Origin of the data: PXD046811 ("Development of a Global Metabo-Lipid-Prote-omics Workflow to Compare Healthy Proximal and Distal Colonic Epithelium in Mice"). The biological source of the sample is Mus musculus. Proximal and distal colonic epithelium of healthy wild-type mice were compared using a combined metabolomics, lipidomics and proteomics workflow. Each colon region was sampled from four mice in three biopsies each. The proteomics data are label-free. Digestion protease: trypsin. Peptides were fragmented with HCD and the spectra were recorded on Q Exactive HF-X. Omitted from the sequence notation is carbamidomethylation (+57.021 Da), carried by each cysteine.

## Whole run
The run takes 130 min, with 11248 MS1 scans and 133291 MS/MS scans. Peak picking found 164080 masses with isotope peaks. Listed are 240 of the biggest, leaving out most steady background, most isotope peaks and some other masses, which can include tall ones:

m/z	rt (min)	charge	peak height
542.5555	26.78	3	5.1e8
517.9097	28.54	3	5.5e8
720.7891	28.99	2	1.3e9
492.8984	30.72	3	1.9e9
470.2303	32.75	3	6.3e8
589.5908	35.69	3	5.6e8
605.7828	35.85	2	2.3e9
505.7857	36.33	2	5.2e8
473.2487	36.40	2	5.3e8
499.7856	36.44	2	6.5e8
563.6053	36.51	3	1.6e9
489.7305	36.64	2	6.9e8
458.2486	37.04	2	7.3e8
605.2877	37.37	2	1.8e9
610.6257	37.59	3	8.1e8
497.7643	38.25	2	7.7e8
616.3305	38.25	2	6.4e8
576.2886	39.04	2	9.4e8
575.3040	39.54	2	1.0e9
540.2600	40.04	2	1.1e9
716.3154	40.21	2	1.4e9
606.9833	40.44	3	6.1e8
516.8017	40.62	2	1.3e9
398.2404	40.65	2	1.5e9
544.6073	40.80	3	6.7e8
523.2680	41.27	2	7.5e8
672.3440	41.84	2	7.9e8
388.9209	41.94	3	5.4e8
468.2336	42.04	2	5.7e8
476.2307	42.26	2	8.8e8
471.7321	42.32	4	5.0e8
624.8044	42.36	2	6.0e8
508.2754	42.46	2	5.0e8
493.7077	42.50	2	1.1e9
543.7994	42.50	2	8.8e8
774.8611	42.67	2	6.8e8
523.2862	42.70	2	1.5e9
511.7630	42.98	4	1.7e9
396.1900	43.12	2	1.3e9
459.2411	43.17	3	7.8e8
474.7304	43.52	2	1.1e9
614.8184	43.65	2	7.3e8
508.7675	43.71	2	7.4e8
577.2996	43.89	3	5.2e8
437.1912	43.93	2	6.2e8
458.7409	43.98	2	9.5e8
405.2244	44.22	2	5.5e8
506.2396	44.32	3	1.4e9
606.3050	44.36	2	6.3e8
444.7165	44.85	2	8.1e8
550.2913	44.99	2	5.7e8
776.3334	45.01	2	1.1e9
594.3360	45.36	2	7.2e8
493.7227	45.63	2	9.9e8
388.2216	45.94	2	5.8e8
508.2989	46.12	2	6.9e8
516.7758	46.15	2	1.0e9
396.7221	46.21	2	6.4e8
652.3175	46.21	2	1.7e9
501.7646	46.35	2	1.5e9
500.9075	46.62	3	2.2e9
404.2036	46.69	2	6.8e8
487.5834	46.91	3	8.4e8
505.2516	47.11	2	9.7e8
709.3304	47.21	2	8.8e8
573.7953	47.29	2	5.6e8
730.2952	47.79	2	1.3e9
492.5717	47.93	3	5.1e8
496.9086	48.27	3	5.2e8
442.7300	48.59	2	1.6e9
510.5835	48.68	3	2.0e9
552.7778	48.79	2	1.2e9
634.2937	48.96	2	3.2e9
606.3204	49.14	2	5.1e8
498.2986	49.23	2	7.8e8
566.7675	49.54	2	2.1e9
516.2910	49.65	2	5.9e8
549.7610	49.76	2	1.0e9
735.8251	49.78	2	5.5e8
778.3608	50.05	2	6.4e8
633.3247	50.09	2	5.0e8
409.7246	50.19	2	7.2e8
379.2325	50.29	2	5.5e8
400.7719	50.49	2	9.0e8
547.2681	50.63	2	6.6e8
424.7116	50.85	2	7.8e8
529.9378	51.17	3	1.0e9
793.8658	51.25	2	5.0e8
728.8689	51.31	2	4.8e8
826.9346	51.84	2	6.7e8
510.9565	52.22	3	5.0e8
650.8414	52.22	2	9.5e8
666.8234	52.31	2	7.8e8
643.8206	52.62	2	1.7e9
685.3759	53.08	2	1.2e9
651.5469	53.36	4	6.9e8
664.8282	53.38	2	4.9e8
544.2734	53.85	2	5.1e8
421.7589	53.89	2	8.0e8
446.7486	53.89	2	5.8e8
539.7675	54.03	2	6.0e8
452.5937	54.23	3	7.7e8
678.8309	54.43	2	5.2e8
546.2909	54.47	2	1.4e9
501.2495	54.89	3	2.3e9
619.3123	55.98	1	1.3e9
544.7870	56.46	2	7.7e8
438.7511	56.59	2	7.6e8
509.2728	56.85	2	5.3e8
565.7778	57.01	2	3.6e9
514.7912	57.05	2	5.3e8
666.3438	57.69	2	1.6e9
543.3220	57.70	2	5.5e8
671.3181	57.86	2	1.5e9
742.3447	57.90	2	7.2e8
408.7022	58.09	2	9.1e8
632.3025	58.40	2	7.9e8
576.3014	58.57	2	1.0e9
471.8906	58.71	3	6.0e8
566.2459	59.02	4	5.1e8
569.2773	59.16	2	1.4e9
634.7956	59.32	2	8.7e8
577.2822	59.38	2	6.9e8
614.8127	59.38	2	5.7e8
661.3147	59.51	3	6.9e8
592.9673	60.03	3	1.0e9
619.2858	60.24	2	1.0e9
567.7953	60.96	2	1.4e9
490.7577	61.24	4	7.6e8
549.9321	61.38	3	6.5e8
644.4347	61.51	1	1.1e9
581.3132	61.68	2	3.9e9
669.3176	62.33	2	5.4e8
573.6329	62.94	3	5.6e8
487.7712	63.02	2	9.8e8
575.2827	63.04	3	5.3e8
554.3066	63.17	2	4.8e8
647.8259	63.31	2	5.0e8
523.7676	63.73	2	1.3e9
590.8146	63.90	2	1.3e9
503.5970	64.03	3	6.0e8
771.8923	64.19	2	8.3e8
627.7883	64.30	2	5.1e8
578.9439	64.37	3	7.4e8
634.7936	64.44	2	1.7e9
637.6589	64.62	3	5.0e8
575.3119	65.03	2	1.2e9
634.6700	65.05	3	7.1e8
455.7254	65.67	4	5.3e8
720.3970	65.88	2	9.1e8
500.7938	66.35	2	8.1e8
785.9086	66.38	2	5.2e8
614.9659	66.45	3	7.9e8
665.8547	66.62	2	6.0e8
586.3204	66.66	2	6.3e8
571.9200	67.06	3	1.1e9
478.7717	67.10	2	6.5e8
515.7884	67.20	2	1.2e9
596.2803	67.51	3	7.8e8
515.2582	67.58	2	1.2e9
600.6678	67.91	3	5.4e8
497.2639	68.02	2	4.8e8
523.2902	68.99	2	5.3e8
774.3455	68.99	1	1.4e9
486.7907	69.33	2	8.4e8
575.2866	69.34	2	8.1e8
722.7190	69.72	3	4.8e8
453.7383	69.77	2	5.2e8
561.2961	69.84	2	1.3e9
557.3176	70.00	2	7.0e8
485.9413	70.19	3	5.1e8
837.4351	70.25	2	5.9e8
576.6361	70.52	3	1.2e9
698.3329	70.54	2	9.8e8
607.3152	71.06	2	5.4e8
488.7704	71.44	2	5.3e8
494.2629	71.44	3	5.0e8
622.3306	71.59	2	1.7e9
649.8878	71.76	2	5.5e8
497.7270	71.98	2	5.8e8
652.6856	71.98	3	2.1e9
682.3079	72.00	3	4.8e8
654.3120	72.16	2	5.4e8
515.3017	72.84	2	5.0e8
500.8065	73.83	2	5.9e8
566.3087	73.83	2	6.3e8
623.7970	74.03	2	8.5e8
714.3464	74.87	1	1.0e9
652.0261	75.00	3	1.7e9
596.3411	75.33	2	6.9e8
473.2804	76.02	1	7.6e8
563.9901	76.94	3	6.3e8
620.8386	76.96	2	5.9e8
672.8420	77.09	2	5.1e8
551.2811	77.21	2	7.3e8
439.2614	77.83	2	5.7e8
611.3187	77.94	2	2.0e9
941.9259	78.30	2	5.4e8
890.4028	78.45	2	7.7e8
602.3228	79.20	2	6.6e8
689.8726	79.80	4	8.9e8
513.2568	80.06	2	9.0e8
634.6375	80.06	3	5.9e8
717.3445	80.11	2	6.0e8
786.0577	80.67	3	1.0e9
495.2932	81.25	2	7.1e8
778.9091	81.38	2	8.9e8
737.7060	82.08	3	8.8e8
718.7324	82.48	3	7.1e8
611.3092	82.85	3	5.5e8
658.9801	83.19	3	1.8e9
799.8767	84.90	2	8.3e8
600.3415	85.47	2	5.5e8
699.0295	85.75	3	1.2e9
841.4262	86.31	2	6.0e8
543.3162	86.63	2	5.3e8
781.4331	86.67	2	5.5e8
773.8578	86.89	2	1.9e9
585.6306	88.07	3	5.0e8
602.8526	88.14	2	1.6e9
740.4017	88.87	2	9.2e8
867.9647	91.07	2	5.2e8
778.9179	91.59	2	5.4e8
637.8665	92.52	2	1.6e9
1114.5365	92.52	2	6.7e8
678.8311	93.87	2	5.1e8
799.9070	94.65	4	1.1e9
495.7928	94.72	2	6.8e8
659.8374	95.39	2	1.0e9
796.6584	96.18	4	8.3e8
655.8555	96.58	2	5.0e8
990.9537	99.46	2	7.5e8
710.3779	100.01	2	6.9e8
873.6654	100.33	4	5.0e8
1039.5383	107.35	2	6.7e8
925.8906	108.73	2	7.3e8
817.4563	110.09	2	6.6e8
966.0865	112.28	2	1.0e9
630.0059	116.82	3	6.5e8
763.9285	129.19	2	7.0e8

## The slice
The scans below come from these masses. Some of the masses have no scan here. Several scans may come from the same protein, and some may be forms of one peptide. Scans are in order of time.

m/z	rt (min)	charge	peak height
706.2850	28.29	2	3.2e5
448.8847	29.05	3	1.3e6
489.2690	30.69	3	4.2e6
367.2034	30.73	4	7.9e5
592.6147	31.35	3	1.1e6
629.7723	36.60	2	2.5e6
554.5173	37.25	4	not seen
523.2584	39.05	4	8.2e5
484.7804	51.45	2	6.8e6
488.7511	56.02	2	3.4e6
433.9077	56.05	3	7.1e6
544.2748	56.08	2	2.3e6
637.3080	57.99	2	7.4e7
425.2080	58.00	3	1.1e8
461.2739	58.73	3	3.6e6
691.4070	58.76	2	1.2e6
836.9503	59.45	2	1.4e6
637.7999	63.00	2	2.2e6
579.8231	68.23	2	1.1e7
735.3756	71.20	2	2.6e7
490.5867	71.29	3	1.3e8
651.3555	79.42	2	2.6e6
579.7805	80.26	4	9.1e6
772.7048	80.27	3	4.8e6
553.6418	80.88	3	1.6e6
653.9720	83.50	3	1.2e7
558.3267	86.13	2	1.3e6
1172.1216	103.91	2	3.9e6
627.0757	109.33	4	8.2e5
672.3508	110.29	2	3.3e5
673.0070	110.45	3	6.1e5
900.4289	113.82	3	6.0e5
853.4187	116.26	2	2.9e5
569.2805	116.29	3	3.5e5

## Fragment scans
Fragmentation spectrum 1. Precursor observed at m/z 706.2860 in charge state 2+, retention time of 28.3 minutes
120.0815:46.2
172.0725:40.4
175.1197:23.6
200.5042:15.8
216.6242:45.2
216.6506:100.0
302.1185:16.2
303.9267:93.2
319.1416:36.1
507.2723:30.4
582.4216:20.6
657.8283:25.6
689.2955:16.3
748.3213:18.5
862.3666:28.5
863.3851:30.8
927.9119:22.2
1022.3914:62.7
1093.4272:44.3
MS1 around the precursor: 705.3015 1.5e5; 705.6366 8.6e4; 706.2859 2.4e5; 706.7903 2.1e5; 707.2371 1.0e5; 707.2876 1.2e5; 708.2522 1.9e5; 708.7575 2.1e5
Top candidate: GNFACNDQSENR (prob. 0.99)
Source protein: SR-related CTD-associated factor 11 (Scaf11, E9PZM7)
Peak labels: 120.0815: immonium F, 172.0725: b2, 175.1197: y1, 302.1185: b3-NH3, 319.1416: b3, 748.3213: y6, 862.3666: y7, 1022.3914: y8, 1093.4272: y9

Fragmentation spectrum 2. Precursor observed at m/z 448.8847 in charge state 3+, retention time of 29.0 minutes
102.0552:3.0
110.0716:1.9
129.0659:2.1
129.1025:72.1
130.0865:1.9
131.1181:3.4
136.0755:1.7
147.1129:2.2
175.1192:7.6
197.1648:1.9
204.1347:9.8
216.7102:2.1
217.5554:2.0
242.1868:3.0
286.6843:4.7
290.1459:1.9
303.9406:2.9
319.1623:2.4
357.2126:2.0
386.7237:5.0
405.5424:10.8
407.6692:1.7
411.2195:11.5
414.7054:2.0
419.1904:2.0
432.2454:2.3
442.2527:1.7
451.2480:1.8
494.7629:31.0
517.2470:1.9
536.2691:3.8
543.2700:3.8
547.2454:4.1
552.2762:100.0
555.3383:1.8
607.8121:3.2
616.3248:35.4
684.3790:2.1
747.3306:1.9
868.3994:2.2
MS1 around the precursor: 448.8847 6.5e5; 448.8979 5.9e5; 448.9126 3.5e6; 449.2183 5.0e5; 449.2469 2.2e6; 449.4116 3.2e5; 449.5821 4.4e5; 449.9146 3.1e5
Top candidate: LCKDCHVIDGK (prob. 0.90)
Source protein: Tubulin polymerization-promoting protein (Tppp, Q7TQD2)
Peak labels: 110.0716: immonium H, 129.1025: y1-H2O, 130.0865: y1-NH3, 147.1129: y1, 204.1347: y2, 319.1623: y3, 407.6692: b6++, 414.7054: y7++, 432.2454: y4, 517.2470: b4, 536.2691: y9++

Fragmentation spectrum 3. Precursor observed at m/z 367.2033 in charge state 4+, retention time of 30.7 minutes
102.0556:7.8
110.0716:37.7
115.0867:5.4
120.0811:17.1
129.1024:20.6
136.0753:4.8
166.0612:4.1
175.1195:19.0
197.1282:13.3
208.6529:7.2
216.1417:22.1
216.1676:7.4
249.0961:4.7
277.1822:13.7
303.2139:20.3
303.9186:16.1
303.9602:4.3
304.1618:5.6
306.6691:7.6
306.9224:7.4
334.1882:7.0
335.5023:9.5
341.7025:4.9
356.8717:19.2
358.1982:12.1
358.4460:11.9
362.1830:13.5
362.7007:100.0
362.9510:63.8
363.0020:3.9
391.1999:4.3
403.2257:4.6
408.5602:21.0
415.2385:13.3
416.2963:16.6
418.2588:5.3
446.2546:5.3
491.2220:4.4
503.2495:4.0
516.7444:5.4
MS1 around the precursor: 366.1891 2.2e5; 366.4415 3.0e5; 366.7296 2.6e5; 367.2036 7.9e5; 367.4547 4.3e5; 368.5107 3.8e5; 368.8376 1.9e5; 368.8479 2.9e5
Top candidate: ELHEKFEHLKR (prob. 0.99)
Source protein: Septin-8 (Septin8, Q8CHH9)
Peak labels: 102.0556: a1, 110.0716: immonium H, 120.0811: immonium F, 175.1195: y1, 208.6529: y3++, 277.1822: y4++, 303.2139: y2, 306.6691: y9++++, 306.9224: y9++++ M+1, 341.7025: y5++, 362.1830: b3-H2O, 362.7007: prec-H2O++++, 362.9510: prec-NH3++++, 408.5602: y9+++, 415.2385: y6++, 416.2963: y3, 446.2546: y10+++, 491.2220: b4-H2O, 516.7444: b8-H2O++

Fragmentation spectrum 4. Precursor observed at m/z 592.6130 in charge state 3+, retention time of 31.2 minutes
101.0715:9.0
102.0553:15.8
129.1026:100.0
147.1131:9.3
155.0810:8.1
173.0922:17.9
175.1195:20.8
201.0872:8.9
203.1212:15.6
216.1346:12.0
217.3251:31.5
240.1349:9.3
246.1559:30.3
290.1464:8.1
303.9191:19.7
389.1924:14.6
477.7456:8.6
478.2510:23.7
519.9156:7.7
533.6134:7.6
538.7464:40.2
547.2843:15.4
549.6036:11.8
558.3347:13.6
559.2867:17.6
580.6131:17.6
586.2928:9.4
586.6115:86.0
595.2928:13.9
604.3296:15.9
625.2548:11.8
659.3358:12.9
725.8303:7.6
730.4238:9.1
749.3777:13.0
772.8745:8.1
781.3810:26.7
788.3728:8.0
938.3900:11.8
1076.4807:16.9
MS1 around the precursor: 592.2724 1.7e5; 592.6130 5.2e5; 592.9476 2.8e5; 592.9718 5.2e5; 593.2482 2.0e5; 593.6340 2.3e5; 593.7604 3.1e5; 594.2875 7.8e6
Top candidate: EAEEKLPSDTEKEDR (prob. 0.99)
Source protein: Reticulon-4 (Rtn4, Q99P72)
Peak labels: 102.0553: a1, 173.0922: a2, 175.1195: y1, 201.0872: b2, 290.1464: y2, 389.1924: y6++, 538.7464: y9++, 547.2843: y4, 549.6036: y14+++, 586.6115: prec-H2O+++, 595.2928: y10++, 659.3358: y11++, 788.3728: y13++, 1076.4807: y9

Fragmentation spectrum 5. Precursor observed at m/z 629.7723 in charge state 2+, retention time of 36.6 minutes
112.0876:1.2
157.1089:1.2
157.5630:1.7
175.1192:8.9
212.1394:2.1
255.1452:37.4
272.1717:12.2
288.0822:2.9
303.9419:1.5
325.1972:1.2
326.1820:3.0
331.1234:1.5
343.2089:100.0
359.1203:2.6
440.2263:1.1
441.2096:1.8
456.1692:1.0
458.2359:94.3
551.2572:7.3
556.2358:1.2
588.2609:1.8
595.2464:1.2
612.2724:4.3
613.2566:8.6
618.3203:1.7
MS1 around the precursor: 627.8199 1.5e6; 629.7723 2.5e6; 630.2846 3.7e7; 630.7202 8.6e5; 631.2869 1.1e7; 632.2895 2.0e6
Top candidate: (pyro)-QDNNWGKEER (prob. 0.60)
Source protein: Galectin-3 (Lgals3, P16110), if the peptide is right
Peak labels: 112.0876: immonium R-NH3, 157.1089: y1-H2O, 175.1192: y1, 618.3203: y5

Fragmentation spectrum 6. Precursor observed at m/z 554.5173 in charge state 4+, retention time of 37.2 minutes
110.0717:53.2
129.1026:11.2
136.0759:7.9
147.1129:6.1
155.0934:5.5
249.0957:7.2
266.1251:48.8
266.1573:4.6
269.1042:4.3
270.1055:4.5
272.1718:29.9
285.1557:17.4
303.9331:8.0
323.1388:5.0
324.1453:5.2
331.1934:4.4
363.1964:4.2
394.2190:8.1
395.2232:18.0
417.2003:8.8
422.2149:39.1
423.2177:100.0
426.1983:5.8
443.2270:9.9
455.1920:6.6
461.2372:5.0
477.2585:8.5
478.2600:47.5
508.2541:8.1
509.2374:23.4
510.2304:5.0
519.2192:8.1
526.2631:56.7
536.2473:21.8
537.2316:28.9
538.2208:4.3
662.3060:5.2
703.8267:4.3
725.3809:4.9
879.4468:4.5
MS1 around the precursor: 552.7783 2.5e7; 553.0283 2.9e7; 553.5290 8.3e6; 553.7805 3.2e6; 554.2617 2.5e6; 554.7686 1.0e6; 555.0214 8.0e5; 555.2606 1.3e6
Top candidate: VRKPEDPKECPEEAYDPR (prob. 0.60)
Source protein: PSME3-interacting protein (Psme3ip1, Q91WE2), if the peptide is right
Peak labels: 136.0759: immonium Y, 272.1718: y2, 363.1964: b6++, 725.3809: b6

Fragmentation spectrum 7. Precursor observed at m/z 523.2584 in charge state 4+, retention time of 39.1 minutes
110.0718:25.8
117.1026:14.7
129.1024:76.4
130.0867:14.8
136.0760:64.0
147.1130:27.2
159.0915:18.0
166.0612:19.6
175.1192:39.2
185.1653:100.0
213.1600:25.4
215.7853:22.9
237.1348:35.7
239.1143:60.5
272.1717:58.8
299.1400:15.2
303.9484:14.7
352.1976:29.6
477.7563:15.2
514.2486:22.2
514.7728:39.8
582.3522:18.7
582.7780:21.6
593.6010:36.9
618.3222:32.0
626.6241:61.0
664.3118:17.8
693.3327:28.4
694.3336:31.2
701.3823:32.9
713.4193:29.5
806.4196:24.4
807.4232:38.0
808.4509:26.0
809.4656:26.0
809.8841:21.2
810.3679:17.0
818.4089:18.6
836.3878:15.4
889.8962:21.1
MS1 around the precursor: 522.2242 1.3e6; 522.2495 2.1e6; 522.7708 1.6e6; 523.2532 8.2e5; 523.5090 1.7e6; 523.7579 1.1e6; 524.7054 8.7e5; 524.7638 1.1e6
Top candidate: VIVCNTKQDNNWGKEER (prob. 0.90)
Source protein: Galectin-3 (Lgals3, P16110)
Peak labels: 159.0915: immonium W, 175.1192: y1, 185.1653: a2, 213.1600: b2, 593.6010: y14+++, 618.3222: y5, 626.6241: y15+++, 693.3327: y11-H2O++, 809.8841: y13++, 889.8962: y14++

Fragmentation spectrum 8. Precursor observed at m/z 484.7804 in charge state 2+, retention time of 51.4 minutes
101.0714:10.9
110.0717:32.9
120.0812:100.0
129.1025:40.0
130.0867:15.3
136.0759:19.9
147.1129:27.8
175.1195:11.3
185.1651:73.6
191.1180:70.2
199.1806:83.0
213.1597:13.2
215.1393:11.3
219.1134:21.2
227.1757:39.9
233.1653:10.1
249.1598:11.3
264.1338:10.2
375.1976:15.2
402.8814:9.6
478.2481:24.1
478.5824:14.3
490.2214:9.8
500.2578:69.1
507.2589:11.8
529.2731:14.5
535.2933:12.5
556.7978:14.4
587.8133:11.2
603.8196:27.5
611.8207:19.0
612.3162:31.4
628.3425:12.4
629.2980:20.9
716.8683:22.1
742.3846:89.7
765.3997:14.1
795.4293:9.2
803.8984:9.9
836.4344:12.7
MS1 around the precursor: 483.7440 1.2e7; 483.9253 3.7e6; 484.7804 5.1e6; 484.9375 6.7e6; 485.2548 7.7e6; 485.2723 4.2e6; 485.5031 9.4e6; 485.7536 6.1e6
Top candidate: LILEPNNR (prob. 0.80)
Source protein: Plasminogen (Plg, P20918), if the peptide is right
Peak labels: 175.1195: y1, 199.1806: a2, 227.1757: b2, 500.2578: y4, 629.2980: y5, 742.3846: y6
Likely interfering peptide: VIQYLAHVASSHK, 3+, precursor 484.94. Ions: 147.1129: y1, 213.1597: b2, 529.2731: y5, 628.3425: y6, 765.3997: y7, 836.4344: y8

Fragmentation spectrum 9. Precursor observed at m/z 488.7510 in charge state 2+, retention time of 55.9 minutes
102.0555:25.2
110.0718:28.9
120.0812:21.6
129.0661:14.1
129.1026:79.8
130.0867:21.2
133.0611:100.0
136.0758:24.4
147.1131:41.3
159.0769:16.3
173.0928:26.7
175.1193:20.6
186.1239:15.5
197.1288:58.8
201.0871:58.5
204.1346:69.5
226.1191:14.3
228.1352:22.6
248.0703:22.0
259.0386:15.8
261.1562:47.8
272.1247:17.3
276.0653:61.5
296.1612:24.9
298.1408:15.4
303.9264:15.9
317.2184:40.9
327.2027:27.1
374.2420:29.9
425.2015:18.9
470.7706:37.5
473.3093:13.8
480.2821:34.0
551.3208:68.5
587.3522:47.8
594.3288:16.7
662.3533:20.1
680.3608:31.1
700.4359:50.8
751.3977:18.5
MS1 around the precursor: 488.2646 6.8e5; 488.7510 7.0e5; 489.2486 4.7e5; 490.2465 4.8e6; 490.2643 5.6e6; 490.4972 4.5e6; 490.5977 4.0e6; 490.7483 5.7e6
Top candidate: DCLNVLNK selected as M+1 (prob. 0.90); alternatively EKGQCGIGK (prob. 0.05)
Source protein: Prefoldin subunit 5 (Pfdn5, Q9WU28)
Peak labels for the leading candidate: 129.1026: y1-H2O, 130.0867: y1-NH3, 147.1131: y1, 248.0703: a2, 261.1562: y2, 276.0653: b2, 327.2027: int. LNV, 374.2420: y3, 473.3093: y4, 587.3522: y5, 700.4359: y6

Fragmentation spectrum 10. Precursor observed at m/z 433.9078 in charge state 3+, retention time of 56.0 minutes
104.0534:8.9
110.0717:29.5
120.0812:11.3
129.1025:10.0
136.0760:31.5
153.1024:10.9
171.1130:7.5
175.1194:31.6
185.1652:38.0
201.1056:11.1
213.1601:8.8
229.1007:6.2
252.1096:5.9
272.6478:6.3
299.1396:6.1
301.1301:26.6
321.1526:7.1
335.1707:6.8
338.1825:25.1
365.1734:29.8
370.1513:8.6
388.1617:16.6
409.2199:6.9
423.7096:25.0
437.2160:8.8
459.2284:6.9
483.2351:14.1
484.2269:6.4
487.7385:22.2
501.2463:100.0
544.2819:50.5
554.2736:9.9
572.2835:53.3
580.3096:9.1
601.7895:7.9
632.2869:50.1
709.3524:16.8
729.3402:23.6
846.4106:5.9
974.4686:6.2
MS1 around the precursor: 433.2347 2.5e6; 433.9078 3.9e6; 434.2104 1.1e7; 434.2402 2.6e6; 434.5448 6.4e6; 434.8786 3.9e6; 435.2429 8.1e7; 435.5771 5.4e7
Top candidate: VILGAHEEYIR (prob. 0.95)
Source protein: Plasminogen (Plg, P20918)
Peak labels: 110.0717: immonium H, 136.0760: immonium Y, 175.1194: y1, 185.1652: a2, 213.1601: b2, 423.7096: y6++, 459.2284: y7++, 487.7385: y8++, 544.2819: y9++, 580.3096: y4, 709.3524: y5, 846.4106: y6, 974.4686: y8
Likely interfering peptide: YHSLAPMYYR, 3+, precursor 434.21. Ions: 301.1301: b2, 338.1825: y2, 388.1617: b3, 501.2463: b4, 572.2835: b5, 632.2869: y4, 729.3402: y5

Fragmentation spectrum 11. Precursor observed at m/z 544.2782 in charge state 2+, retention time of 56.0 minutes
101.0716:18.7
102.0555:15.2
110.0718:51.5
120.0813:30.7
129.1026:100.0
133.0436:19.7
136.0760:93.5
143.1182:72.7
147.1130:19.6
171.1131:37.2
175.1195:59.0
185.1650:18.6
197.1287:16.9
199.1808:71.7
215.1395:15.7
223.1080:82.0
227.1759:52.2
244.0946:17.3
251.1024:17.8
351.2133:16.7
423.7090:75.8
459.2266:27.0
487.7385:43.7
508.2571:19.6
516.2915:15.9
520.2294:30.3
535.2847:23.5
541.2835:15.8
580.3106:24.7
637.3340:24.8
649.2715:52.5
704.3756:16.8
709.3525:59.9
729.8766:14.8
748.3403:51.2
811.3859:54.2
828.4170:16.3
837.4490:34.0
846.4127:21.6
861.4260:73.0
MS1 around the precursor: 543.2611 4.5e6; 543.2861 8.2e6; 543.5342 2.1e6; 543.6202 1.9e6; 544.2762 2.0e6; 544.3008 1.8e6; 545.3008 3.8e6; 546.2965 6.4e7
Compared with scan 10, the neutral mass is about 212.16 Da lighter. The two peak together, so the shorter may have broken off the longer in the ion source. Recurring here: that scan's y1, y4, y5, y6, y6++, y7++ and y8++.
Top candidate: LGAHEEYIR (prob. 0.99)
Source protein: Plasminogen (Plg, P20918)
Peak labels: 102.0555: immonium E, 110.0718: immonium H, 136.0760: immonium Y, 143.1182: a2, 171.1131: b2, 175.1195: y1, 423.7090: y6++, 459.2266: y7++, 487.7385: y8++, 508.2571: b5, 580.3106: y4, 709.3525: y5, 846.4127: y6

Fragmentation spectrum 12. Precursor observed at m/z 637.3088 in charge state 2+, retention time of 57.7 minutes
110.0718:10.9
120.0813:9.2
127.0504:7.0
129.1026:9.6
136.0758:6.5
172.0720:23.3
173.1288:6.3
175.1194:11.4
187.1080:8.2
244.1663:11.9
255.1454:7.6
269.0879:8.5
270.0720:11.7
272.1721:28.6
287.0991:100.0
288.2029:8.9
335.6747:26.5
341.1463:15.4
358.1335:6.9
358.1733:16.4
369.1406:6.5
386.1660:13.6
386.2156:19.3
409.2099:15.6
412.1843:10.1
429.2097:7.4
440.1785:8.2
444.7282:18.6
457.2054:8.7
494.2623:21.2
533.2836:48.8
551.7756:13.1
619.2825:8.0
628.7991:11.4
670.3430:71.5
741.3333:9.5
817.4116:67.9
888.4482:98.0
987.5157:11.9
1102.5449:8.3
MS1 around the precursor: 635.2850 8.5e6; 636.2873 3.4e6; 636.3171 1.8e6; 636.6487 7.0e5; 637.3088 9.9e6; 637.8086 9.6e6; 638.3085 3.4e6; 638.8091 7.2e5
Top candidate: GNDVAFHFNPR (prob. 0.99)
Source protein: Galectin-3 (Lgals3, P16110)
Peak labels: 110.0718: immonium H, 120.0813: immonium F, 172.0720: b2, 175.1194: y1, 255.1454: y2-NH3, 269.0879: b3-H2O, 270.0720: b3-NH3, 272.1721: y2, 287.0991: b3, 335.6747: y5++, 358.1733: a4, 369.1406: b4-NH3, 386.1660: b4, 386.2156: y3, 409.2099: y6++, 429.2097: a5, 440.1785: b5-NH3, 444.7282: y7++, 457.2054: b5, 494.2623: y8++, 533.2836: y4, 551.7756: y9++, 628.7991: prec-NH3++, 670.3430: y5, 741.3333: b7, 817.4116: y6, 888.4482: y7, 987.5157: y8, 1102.5449: y9

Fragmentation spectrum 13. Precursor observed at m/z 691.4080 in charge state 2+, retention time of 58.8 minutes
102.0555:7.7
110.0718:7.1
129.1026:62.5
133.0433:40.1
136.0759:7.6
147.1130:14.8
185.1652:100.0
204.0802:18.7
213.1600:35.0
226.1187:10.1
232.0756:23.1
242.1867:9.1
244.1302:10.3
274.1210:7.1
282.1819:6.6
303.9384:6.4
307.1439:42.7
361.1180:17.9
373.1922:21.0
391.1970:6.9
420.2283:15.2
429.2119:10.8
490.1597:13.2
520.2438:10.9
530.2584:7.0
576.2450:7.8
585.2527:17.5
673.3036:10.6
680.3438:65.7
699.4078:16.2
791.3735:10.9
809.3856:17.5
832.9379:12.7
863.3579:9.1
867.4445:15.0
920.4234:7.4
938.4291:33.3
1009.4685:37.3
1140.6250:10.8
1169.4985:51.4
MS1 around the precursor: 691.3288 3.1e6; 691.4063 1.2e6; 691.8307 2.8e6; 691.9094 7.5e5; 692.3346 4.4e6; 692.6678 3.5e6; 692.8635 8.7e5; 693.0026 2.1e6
Top candidate: LKEAQLPVIENK (prob. 0.90)
Source protein: Plasminogen (Plg, P20918)
Peak labels: 102.0555: immonium E, 129.1026: y1-H2O, 147.1130: y1, 242.1867: b2, 244.1302: y2-NH3, 699.4078: y6, 1140.6250: y10

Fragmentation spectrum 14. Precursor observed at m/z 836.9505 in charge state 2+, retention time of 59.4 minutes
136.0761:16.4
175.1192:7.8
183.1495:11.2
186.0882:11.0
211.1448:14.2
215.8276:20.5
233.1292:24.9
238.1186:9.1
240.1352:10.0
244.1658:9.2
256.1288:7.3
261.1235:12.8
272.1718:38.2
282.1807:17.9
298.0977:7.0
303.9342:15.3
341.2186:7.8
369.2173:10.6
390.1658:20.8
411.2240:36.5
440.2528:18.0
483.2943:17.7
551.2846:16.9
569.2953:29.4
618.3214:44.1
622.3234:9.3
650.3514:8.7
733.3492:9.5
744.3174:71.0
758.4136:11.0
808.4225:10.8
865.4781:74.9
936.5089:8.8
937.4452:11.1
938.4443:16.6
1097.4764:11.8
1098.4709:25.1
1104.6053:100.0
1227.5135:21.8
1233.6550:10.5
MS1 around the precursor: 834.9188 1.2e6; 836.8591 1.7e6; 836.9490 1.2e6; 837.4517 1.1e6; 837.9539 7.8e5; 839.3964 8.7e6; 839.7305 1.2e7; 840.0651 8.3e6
Top candidate: ASPLAEPAAPPSTPAAPK (prob. 0.90)
Source protein: Reticulon-4 (Rtn4, Q99P72)
Peak labels: 238.1186: b3-H2O, 240.1352: int. PAA, 244.1658: y2, 256.1288: b3, 282.1807: int. PLA, 341.2186: a4, 369.2173: b4, 411.2240: int. PLAE, 440.2528: b5, 483.2943: y5, 551.2846: b6-H2O, 569.2953: b6, 808.4225: b9, 865.4781: y9, 936.5089: y10, 1104.6053: y12, 1233.6550: y13

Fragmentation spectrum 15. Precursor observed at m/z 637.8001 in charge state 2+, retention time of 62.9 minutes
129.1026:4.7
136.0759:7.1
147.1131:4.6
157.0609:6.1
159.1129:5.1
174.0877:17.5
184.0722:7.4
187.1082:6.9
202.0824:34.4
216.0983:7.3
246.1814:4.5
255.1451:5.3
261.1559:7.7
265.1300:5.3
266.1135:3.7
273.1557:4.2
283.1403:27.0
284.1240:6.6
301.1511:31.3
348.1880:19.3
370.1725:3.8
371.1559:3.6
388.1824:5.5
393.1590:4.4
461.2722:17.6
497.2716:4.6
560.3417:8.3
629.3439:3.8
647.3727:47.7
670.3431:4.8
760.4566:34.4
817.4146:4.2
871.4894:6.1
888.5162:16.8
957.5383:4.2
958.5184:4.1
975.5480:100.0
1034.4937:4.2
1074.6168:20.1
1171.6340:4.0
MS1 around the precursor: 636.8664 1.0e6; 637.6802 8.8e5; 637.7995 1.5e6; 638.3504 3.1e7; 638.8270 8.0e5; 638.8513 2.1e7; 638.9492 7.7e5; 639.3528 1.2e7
Top candidate: GN(deam)DVAFHFNPR (prob. 0.55)
Source protein: Galectin-3 (Lgals3, P16110), if the peptide is right
Peak labels: 255.1451: y2-NH3, 670.3431: y5, 817.4146: y6

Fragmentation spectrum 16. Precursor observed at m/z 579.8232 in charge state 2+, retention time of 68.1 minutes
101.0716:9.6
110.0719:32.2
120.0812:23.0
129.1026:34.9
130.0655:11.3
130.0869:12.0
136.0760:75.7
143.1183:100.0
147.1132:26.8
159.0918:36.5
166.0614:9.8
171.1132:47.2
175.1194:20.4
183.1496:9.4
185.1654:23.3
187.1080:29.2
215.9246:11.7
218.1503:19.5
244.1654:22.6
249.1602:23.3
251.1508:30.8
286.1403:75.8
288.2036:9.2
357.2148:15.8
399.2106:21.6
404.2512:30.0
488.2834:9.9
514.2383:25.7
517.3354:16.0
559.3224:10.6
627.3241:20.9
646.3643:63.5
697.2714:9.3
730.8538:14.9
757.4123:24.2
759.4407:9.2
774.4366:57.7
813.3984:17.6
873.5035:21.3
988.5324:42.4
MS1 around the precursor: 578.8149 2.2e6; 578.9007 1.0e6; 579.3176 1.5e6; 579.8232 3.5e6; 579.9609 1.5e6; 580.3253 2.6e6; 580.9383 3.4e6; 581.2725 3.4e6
Top candidate: GLDVQEISVAK (prob. 0.99)
Source protein: Plasminogen (Plg, P20918)
Peak labels: 101.0716: immonium Q, 129.1026: y1-H2O, 130.0869: y1-NH3, 143.1183: a2, 147.1132: y1, 171.1132: b2, 187.1080: int. SV, 218.1503: y2, 286.1403: b3, 404.2512: y4, 517.3354: y5, 757.4123: y7-NH3, 774.4366: y7, 873.5035: y8, 988.5324: y9
Likely interfering peptide: LHTDDDLNWLDHSR, 3+, precursor 579.60. Ions: 175.1194: y1, 251.1508: b2, 399.2106: y3, 514.2383: y4, 627.3241: y5, 813.3984: y6

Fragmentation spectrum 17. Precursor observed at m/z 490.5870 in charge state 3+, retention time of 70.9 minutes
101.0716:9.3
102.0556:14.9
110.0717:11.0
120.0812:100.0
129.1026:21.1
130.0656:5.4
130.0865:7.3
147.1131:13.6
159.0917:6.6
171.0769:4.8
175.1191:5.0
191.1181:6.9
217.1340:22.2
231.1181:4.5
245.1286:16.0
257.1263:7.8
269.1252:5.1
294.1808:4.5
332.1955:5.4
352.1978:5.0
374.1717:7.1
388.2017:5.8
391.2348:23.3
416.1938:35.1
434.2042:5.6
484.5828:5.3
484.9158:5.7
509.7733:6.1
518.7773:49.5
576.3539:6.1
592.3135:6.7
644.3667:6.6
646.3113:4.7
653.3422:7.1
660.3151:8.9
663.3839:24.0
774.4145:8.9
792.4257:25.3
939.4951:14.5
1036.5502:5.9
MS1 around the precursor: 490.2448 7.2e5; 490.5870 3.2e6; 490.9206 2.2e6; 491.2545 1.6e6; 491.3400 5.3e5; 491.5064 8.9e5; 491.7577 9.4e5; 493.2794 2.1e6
Top candidate: QSAFPFESGKPFK (prob. 0.99)
Source protein: Galectin-3 (Lgals3, P16110)
Peak labels: 101.0716: a1, 102.0556: immonium E, 120.0812: immonium F, 129.1026: y1-H2O, 130.0865: y1-NH3, 147.1131: y1, 217.1340: int. FP-CO, 245.1286: int. FP, 269.1252: b3-H2O, 294.1808: y2, 332.1955: y6++, 374.1717: int. PFE, 388.2017: y7-NH3++, 391.2348: y3, 416.1938: b4-H2O, 434.2042: b4, 484.5828: prec-H2O+++, 484.9158: prec-NH3+++, 509.7733: y9-H2O++, 518.7773: y9++, 576.3539: y5, 592.3135: y10++, 660.3151: b6-H2O, 663.3839: y6, 774.4145: y7-H2O, 792.4257: y7, 939.4951: y8, 1036.5502: y9

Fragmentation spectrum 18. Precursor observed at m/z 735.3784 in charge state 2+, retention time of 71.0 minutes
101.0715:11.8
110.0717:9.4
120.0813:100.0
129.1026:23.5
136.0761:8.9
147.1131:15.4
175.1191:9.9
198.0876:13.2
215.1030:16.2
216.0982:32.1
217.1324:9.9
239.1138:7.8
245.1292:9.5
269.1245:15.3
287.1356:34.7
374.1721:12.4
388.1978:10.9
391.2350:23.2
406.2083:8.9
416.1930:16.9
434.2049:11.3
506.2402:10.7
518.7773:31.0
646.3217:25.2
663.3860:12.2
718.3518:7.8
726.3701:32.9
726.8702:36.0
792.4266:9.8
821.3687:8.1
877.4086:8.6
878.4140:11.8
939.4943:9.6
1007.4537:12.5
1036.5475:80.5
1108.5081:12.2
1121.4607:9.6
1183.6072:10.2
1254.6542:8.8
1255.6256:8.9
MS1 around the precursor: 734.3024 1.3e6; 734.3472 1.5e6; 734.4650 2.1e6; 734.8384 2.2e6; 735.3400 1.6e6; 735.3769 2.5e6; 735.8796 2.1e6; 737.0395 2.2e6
Same neutral mass as scan 17, at another charge and at about the same time. Shared peaks include scan 17's b4, y1, y3, y6, y7, y8, y9 and y9++.
Top candidate: QSAFPFESGKPFK (prob. 0.99)
Source protein: Galectin-3 (Lgals3, P16110)
Peak labels: 101.0715: a1, 120.0813: immonium F, 129.1026: y1-H2O, 147.1131: y1, 198.0876: b2-H2O, 216.0982: b2, 217.1324: int. FP-CO, 245.1292: int. FP, 269.1245: b3-H2O, 287.1356: b3, 374.1721: int. PFE, 391.2350: y3, 406.2083: a4, 416.1930: b4-H2O, 434.2049: b4, 518.7773: y9++, 646.3217: int. PFESGK, 663.3860: y6, 726.3701: prec-H2O++, 726.8702: prec-NH3++, 792.4266: y7, 939.4943: y8, 1036.5475: y9, 1183.6072: y10, 1254.6542: y11

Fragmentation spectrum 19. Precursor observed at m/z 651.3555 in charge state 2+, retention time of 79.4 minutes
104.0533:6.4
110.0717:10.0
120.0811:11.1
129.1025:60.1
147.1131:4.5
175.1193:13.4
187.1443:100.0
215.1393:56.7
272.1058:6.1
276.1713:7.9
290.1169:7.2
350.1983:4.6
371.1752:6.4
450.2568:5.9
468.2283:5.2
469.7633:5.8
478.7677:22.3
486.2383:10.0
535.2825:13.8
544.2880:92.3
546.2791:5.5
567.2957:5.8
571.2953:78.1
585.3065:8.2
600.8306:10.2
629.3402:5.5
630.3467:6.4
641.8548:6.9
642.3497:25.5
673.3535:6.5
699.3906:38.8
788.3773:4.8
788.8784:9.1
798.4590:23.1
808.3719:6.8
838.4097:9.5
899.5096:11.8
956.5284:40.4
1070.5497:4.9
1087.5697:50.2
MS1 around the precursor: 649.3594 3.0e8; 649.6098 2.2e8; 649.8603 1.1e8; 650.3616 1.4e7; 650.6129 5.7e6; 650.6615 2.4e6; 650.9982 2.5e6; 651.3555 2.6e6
Top candidate: TIMGTVKPNANR (prob. 0.99)
Source protein: Galectin-3 (Lgals3, P16110)
Peak labels: 104.0533: immonium M, 175.1193: y1, 187.1443: a2, 215.1393: b2, 272.1058: int. MGT-H2O, 290.1169: int. MGT, 350.1983: y6++, 450.2568: y8++, 469.7633: y9-H2O++, 478.7677: y9++, 486.2383: b5-H2O, 535.2825: y10-H2O++, 544.2880: y10++, 571.2953: y5, 585.3065: b6-H2O, 600.8306: y11++, 642.3497: prec-H2O++, 699.3906: y6, 798.4590: y7, 899.5096: y8, 956.5284: y9, 1070.5497: y10-NH3, 1087.5697: y10

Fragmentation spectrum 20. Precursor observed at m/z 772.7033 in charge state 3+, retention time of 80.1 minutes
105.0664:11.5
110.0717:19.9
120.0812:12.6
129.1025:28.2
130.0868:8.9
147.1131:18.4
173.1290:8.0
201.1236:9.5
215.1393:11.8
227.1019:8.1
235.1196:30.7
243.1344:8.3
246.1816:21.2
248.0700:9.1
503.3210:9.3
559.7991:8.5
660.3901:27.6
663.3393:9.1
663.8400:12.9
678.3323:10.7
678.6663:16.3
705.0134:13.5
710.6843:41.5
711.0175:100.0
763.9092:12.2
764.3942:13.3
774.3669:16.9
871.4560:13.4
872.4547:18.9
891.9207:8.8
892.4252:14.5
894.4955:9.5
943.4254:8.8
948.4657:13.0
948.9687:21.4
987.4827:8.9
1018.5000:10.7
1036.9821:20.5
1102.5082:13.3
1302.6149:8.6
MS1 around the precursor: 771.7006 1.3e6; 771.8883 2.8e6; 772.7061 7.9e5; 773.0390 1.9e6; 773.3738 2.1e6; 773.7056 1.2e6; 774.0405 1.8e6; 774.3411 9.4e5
Top candidate: ADPHLCDFLESHYLDKEVK (prob. 0.90)
Source protein: a variant or close relative of Ferritin light chain 1 (Ftl1, P29391)
Peak labels: 110.0717: immonium H, 120.0812: immonium F, 129.1025: y1-H2O, 130.0868: y1-NH3, 147.1131: y1, 246.1816: y2, 503.3210: y4, 559.7991: y9++, 678.3323: y16+++, 678.6663: y16+++ M+1, 710.6843: y17+++, 711.0175: y17+++ M+1, 891.9207: y14++, 892.4252: y14++ M+1, 894.4955: y7, 948.4657: y15++, 948.9687: y15++ M+1

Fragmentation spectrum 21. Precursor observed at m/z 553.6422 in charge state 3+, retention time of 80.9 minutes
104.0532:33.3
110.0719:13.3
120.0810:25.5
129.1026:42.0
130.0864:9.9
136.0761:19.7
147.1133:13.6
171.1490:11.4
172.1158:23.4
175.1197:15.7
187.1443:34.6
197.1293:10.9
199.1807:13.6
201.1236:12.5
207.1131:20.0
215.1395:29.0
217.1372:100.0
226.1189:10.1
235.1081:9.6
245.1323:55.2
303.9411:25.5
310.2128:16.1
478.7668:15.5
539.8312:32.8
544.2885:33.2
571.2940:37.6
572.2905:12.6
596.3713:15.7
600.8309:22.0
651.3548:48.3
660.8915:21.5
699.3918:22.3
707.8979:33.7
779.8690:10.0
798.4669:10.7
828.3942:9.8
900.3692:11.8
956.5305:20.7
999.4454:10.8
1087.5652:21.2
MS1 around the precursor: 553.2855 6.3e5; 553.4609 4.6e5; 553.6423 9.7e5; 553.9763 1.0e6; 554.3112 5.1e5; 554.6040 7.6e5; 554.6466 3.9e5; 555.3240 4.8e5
Relative to scan 19, the neutral mass is about 357.21 Da heavier. Shared peaks include that scan's y5, y6, y7, y9, y9++, y10, y10++ and y11++.
Top candidate: MLITIMGTVKPNANR (prob. 0.99)
Source protein: Galectin-3 (Lgals3, P16110)
Peak labels: 104.0532: immonium M, 175.1197: y1, 187.1443: int. IT-CO, 197.1293: int. IT-H2O, 201.1236: int. TV, 215.1395: int. IT, 217.1372: a2, 245.1323: b2, 478.7668: y9++, 544.2885: y10++, 571.2940: y5, 600.8309: y11++, 651.3548: y12++, 699.3918: y6, 707.8979: y13++, 798.4669: y7, 956.5305: y9, 1087.5652: y10

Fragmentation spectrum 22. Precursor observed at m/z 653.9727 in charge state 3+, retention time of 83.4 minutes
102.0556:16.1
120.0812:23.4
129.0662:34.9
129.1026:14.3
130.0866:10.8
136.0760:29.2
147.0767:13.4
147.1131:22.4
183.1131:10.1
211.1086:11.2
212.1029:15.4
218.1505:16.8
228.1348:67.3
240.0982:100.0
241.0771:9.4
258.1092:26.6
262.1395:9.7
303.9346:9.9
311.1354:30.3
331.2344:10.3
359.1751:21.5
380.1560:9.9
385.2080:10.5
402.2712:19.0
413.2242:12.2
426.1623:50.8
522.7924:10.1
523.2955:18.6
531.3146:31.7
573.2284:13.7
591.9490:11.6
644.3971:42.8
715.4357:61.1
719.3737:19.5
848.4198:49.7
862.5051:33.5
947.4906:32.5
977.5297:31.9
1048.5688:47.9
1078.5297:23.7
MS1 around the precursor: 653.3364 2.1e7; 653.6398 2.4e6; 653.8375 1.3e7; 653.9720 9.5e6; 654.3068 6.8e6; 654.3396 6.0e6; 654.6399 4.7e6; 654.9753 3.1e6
Top candidate: ADPHLCDFLESHYLDK (prob. 0.60)
Source protein: a variant or close relative of Ferritin light chain 1 (Ftl1, P29391), if the peptide is right
Peak labels: 102.0556: immonium E, 120.0812: immonium F, 129.1026: y1-H2O, 130.0866: y1-NH3, 136.0760: immonium Y, 147.1131: y1, 262.1395: y2, 591.9490: y14+++
Likely interfering peptide: EQADFAIEALAK, 2+, precursor 653.34. Ions: 218.1505: y2, 258.1092: b2, 331.2344: y3, 402.2712: y4, 531.3146: y5, 644.3971: y6, 715.4357: y7, 862.5051: y8, 977.5297: y9, 1048.5688: y10

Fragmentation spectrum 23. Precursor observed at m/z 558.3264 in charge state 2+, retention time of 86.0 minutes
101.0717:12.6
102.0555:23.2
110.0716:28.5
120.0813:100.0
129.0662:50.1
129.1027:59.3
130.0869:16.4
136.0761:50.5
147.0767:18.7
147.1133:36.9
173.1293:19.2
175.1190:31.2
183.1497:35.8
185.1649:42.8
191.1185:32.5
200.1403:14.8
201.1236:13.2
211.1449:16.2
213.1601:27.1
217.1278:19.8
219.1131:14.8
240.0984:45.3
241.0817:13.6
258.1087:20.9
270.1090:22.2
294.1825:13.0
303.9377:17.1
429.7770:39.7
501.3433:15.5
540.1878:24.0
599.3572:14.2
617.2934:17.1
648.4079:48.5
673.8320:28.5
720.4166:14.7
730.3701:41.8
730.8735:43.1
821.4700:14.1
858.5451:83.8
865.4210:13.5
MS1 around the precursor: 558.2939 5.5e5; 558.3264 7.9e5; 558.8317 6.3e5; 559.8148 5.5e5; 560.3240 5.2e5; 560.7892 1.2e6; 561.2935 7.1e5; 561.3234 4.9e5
Top candidate: EQPIFLQLK (prob. 0.99)
Source protein: CMP-N-acetylneuraminate-beta-galactosamide-alpha-2,3-sialyltransferase 4 (St3gal4, Q91Y74)
Peak labels: 101.0717: immonium Q, 102.0555: a1, 120.0813: immonium F, 129.1027: y1-H2O, 130.0869: y1-NH3, 147.1133: y1, 240.0984: b2-H2O, 241.0817: b2-NH3, 258.1087: b2, 429.7770: y7++, 501.3433: y4, 599.3572: int. PIFLQ, 648.4079: y5, 858.5451: y7

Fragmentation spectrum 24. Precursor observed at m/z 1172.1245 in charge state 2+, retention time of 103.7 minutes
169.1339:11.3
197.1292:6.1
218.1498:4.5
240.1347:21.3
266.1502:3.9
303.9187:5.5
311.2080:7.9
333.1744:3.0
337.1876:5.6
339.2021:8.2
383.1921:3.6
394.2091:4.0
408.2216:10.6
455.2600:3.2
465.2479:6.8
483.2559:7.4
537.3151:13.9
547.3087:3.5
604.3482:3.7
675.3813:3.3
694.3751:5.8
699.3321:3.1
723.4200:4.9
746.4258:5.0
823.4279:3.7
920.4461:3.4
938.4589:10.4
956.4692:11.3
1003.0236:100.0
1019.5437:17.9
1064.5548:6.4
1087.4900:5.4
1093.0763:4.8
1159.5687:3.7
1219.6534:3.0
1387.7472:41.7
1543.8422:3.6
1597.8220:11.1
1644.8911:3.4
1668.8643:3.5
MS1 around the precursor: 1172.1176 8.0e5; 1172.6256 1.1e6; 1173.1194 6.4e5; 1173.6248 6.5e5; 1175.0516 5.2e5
Top candidate: AAPVPPAAAPLLDFSSDSVPPAPR (prob. 0.90)
Source protein: Reticulon-4 (Rtn4, Q99P72)
Peak labels: 169.1339: int. PV-CO, 197.1292: int. PV, 240.1347: b3, 266.1502: int. PPA, 311.2080: a4, 337.1876: int. PPAA, 339.2021: b4, 408.2216: int. PPAAA, 537.3151: y5, 604.3482: b7, 675.3813: b8, 723.4200: y7, 746.4258: b9, 1003.0236: y20++, 1159.5687: y11, 1597.8220: y15, 1668.8643: y16
Likely interfering peptide: ASGPGLNTTGVPASLPVEFTIDAK, 2+, precursor 1171.62. Ions: 218.1498: y2, 333.1744: y3, 483.2559: b6, 547.3087: y5, 694.3751: y6, 1019.5437: y9, 1219.6534: y11, 1387.7472: y13, 1543.8422: y15, 1644.8911: y16

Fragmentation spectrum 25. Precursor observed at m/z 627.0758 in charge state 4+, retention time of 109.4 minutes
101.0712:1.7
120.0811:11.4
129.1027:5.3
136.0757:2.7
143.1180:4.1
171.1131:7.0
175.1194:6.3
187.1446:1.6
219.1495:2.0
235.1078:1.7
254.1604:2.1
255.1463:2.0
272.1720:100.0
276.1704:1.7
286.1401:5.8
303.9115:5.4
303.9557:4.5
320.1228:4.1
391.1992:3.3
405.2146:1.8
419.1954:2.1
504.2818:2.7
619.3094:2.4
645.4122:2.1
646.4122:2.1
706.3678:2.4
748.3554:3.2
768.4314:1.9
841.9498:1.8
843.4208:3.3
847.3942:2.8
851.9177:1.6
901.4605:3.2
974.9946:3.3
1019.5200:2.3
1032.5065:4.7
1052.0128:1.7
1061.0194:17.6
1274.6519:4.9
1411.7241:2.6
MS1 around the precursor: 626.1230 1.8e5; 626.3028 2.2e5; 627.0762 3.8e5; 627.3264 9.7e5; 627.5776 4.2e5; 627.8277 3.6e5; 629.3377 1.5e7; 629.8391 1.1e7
Top candidate: IGDFVQYHGGISLVEDLFKDPR (prob. 0.90)
Source protein: Histidine--tRNA ligase, mitochondrial (Hars2, Q99KK9)
Peak labels: 101.0712: immonium Q, 120.0811: immonium F, 136.0757: immonium Y, 143.1180: a2, 171.1131: b2, 175.1194: y1, 254.1604: y2-H2O, 255.1463: y2-NH3, 272.1720: y2, 276.1704: int. FK, 286.1401: b3, 320.1228: int. GDF, 391.1992: int. VQY, 419.1954: int. GDFV, 504.2818: int. DLFK, 841.9498: y15++, 1019.5200: y8

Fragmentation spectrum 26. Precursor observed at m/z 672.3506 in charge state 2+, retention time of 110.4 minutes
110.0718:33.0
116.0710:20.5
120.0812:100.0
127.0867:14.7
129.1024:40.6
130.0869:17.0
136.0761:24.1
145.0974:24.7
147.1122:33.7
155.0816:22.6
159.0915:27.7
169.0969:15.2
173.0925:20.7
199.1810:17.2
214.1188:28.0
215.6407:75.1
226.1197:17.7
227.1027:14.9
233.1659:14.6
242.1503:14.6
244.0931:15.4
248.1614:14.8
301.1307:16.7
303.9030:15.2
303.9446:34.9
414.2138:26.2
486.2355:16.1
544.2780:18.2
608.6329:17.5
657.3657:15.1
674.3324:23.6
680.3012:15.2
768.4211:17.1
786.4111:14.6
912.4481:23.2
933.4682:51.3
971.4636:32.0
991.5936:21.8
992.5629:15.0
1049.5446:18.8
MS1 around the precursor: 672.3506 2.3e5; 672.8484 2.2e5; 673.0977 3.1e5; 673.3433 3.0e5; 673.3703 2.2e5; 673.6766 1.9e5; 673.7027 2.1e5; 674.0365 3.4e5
Top candidate: PEAIFEISYFK (prob. 0.99)
Source protein: NAD-dependent protein deacetylase sirtuin-2 (Sirt2, Q8VDQ8)
Peak labels: 120.0812: immonium F, 129.1024: y1-H2O, 130.0869: y1-NH3, 136.0761: immonium Y, 147.1122: y1, 227.1027: b2, 544.2780: y4, 657.3657: y5, 786.4111: y6, 933.4682: y7

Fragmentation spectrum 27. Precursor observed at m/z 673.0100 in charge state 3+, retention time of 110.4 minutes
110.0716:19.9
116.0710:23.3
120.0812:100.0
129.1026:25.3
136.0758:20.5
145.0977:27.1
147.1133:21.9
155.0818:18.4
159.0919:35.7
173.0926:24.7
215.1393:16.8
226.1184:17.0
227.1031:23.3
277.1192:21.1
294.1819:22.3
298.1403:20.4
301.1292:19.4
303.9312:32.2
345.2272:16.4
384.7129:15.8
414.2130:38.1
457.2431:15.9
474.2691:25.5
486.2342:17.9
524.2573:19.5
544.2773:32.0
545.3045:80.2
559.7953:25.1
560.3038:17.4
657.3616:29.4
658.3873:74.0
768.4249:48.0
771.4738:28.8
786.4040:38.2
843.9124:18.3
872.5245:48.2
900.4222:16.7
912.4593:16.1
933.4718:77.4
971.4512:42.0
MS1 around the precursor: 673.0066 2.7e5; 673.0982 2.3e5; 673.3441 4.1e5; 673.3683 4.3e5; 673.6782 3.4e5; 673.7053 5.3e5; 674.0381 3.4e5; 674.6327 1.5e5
Against scan 26, this peptide measures about 673.32 Da heavier. Shared peaks include that scan's y1, y4, y5, y6 and y7. Moved by the same mass: scan 26's b2 to 900.4222 (b7 here).
Top candidate: YHLPYPEAIFEISYFK (prob. 0.99)
Source protein: NAD-dependent protein deacetylase sirtuin-2 (Sirt2, Q8VDQ8)
Peak labels: 110.0716: immonium H, 120.0812: immonium F, 129.1026: y1-H2O, 136.0758: immonium Y, 147.1133: y1, 227.1031: int. PE, 277.1192: int. FE, 294.1819: y2, 298.1403: int. PEA, 301.1292: b2, 414.2130: b3, 457.2431: y3, 486.2342: b8++, 544.2773: y4, 657.3616: y5, 786.4040: y6, 900.4222: b7, 933.4718: y7, 971.4512: b8

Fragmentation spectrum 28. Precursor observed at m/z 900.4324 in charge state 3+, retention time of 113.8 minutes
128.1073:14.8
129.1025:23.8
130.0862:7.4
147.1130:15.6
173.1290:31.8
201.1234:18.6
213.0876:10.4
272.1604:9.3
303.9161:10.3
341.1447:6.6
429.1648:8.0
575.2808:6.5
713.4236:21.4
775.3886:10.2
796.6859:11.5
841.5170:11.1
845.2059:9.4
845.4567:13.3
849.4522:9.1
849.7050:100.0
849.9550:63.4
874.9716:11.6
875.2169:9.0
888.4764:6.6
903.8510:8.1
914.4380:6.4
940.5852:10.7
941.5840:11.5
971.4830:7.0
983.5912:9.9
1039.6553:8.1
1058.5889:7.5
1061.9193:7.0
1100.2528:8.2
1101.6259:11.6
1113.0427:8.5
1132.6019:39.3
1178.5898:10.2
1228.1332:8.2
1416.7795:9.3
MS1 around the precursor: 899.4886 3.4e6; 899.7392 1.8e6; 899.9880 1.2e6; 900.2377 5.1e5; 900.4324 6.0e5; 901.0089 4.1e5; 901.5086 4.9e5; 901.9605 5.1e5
Top candidate: CDEFEKGSPDQYLAGLLSLAENNK selected as M+1 (prob. 0.60)
Source protein: Deoxyribonuclease TATDN1 (Tatdn1, Q6P8M1), if the peptide is right
Peak labels: 129.1025: y1-H2O, 130.0862: y1-NH3, 147.1130: y1, 575.2808: y5, 775.3886: y7, 888.4764: y8, 1058.5889: y10

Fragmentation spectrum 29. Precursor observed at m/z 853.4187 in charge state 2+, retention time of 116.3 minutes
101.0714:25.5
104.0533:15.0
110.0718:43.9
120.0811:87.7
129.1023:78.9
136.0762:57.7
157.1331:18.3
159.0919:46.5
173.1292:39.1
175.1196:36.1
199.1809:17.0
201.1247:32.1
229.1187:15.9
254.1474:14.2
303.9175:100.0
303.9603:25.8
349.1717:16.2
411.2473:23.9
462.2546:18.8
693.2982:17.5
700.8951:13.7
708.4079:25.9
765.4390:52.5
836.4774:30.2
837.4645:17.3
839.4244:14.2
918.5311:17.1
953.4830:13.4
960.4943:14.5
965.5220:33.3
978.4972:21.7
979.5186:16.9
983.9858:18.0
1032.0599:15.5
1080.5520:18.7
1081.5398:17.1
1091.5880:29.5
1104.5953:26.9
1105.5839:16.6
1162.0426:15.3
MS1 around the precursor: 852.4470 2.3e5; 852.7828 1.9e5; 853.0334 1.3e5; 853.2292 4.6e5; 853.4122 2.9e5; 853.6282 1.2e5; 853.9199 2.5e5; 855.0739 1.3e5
Top candidate: AMDFHWIETILSDK (prob. 0.90)
Source protein: CMP-N-acetylneuraminate-beta-galactosamide-alpha-2,3-sialyltransferase 4 (St3gal4, Q91Y74)
Peak labels: 104.0533: immonium M, 110.0718: immonium H, 120.0811: immonium F, 129.1023: y1-H2O, 159.0919: immonium W, 349.1717: y3, 462.2546: y4, 918.5311: y8, 1104.5953: y9

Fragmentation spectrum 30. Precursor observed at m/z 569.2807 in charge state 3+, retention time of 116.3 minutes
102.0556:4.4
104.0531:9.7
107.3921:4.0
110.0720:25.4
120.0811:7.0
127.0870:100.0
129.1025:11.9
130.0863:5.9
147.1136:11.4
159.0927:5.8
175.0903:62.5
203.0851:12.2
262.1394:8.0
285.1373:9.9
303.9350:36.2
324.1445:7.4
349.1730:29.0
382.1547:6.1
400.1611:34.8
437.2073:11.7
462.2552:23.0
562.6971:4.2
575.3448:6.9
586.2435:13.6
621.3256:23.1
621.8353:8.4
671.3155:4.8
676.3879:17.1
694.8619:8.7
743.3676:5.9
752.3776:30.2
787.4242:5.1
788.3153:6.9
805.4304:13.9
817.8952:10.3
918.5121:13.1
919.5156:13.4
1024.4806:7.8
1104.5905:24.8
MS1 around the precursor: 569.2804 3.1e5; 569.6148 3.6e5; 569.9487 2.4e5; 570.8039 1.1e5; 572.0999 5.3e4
Same neutral mass as scan 29, at another charge and at about the same time. The peaks in common include that scan's y3, y4, y8 and y9.
Top candidate: AMDFHWIETILSDK (prob. 0.99)
Source protein: CMP-N-acetylneuraminate-beta-galactosamide-alpha-2,3-sialyltransferase 4 (St3gal4, Q91Y74)
Peak labels: 102.0556: immonium E, 104.0531: immonium M, 110.0720: immonium H, 120.0811: immonium F, 129.1025: y1-H2O, 130.0863: y1-NH3, 147.1136: y1, 159.0927: immonium W, 175.0903: y3++, 203.0851: b2, 262.1394: y2, 324.1445: int. HW, 349.1730: y3, 400.1611: int. DFH, 462.2552: y4, 575.3448: y5, 586.2435: int. DFHW, 621.3256: y10++, 676.3879: y6, 694.8619: y11++, 743.3676: y12-H2O++, 752.3776: y12++, 787.4242: y7-H2O, 788.3153: b6, 805.4304: y7, 817.8952: y13++, 918.5121: y8, 919.5156: y8 M+1, 1104.5905: y9

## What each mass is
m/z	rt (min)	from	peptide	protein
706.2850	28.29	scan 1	GNFACNDQSENR	Scaf11
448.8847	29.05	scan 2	LCKDCHVIDGK	Tppp
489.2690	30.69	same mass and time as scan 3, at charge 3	ELHEKFEHLKR	Septin8
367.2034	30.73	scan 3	ELHEKFEHLKR	Septin8
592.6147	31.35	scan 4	EAEEKLPSDTEKEDR	Rtn4
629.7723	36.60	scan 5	(pyro)-QDNNWGKEER (uncertain)	Lgals3, if the peptide is right
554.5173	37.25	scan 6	VRKPEDPKECPEEAYDPR (uncertain)	Psme3ip1, if the peptide is right
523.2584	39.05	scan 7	VIVCNTKQDNNWGKEER	Lgals3
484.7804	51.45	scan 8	LILEPNNR (uncertain)	Plg, if the peptide is right
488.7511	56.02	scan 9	DCLNVLNK selected as M+1	Pfdn5
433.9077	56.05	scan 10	VILGAHEEYIR	Plg
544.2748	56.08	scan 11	LGAHEEYIR	Plg
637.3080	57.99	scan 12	GNDVAFHFNPR	Lgals3
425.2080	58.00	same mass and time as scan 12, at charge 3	GNDVAFHFNPR	Lgals3
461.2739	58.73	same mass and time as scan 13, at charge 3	LKEAQLPVIENK	Plg
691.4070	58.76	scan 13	LKEAQLPVIENK	Plg
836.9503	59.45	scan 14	ASPLAEPAAPPSTPAAPK	Rtn4
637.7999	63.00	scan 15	GN(deam)DVAFHFNPR (uncertain)	Lgals3, if the peptide is right
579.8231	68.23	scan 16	GLDVQEISVAK	Plg
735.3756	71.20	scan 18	QSAFPFESGKPFK	Lgals3
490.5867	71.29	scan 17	QSAFPFESGKPFK	Lgals3
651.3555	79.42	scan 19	TIMGTVKPNANR	Lgals3
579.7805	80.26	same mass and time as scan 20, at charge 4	ADPHLCDFLESHYLDKEVK	a variant or close relative of Ftl1
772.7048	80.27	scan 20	ADPHLCDFLESHYLDKEVK	a variant or close relative of Ftl1
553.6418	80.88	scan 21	MLITIMGTVKPNANR	Lgals3
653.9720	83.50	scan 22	ADPHLCDFLESHYLDK (uncertain)	a variant or close relative of Ftl1, if the peptide is right
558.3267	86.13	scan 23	EQPIFLQLK	St3gal4
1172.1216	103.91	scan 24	AAPVPPAAAPLLDFSSDSVPPAPR	Rtn4
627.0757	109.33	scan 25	IGDFVQYHGGISLVEDLFKDPR	Hars2
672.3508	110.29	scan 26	PEAIFEISYFK	Sirt2
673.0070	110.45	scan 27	YHLPYPEAIFEISYFK	Sirt2
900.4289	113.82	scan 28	CDEFEKGSPDQYLAGLLSLAENNK selected as M+1 (uncertain)	Tatdn1, if the peptide is right
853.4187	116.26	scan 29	AMDFHWIETILSDK	St3gal4
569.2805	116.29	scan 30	AMDFHWIETILSDK	St3gal4

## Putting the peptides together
- Scans 4, 14 and 24: 3 peptides of Reticulon-4 (Rtn4, Q99P72). These scans cover residues 66-89, 144-161 and 946-960 of its 1162 residues.
- Scans 7, 12, 17, 18, 19 and 21: 5 peptides of Galectin-3 (Lgals3, P16110). These scans cover residues 144-158, 166-176 and 184-213 of its 264 residues. Scans 5 and 15 may belong here too.
- Scans 10, 11, 13 and 16: 4 peptides of Plasminogen (Plg, P20918). These scans cover residues 637-658 and 718-729 of its 812 residues. Scan 8 may belong here too.
- Scans 23, 29 and 30: 2 peptides of CMP-N-acetylneuraminate-beta-galactosamide-alpha-2,3-sialyltransferase 4 (St3gal4, Q91Y74). These scans cover residues 65-73 and 194-207 of its 333 residues.
- Scans 26 and 27: 2 peptides of NAD-dependent protein deacetylase sirtuin-2 (Sirt2, Q8VDQ8). These scans cover residues 110-125 of its 389 residues.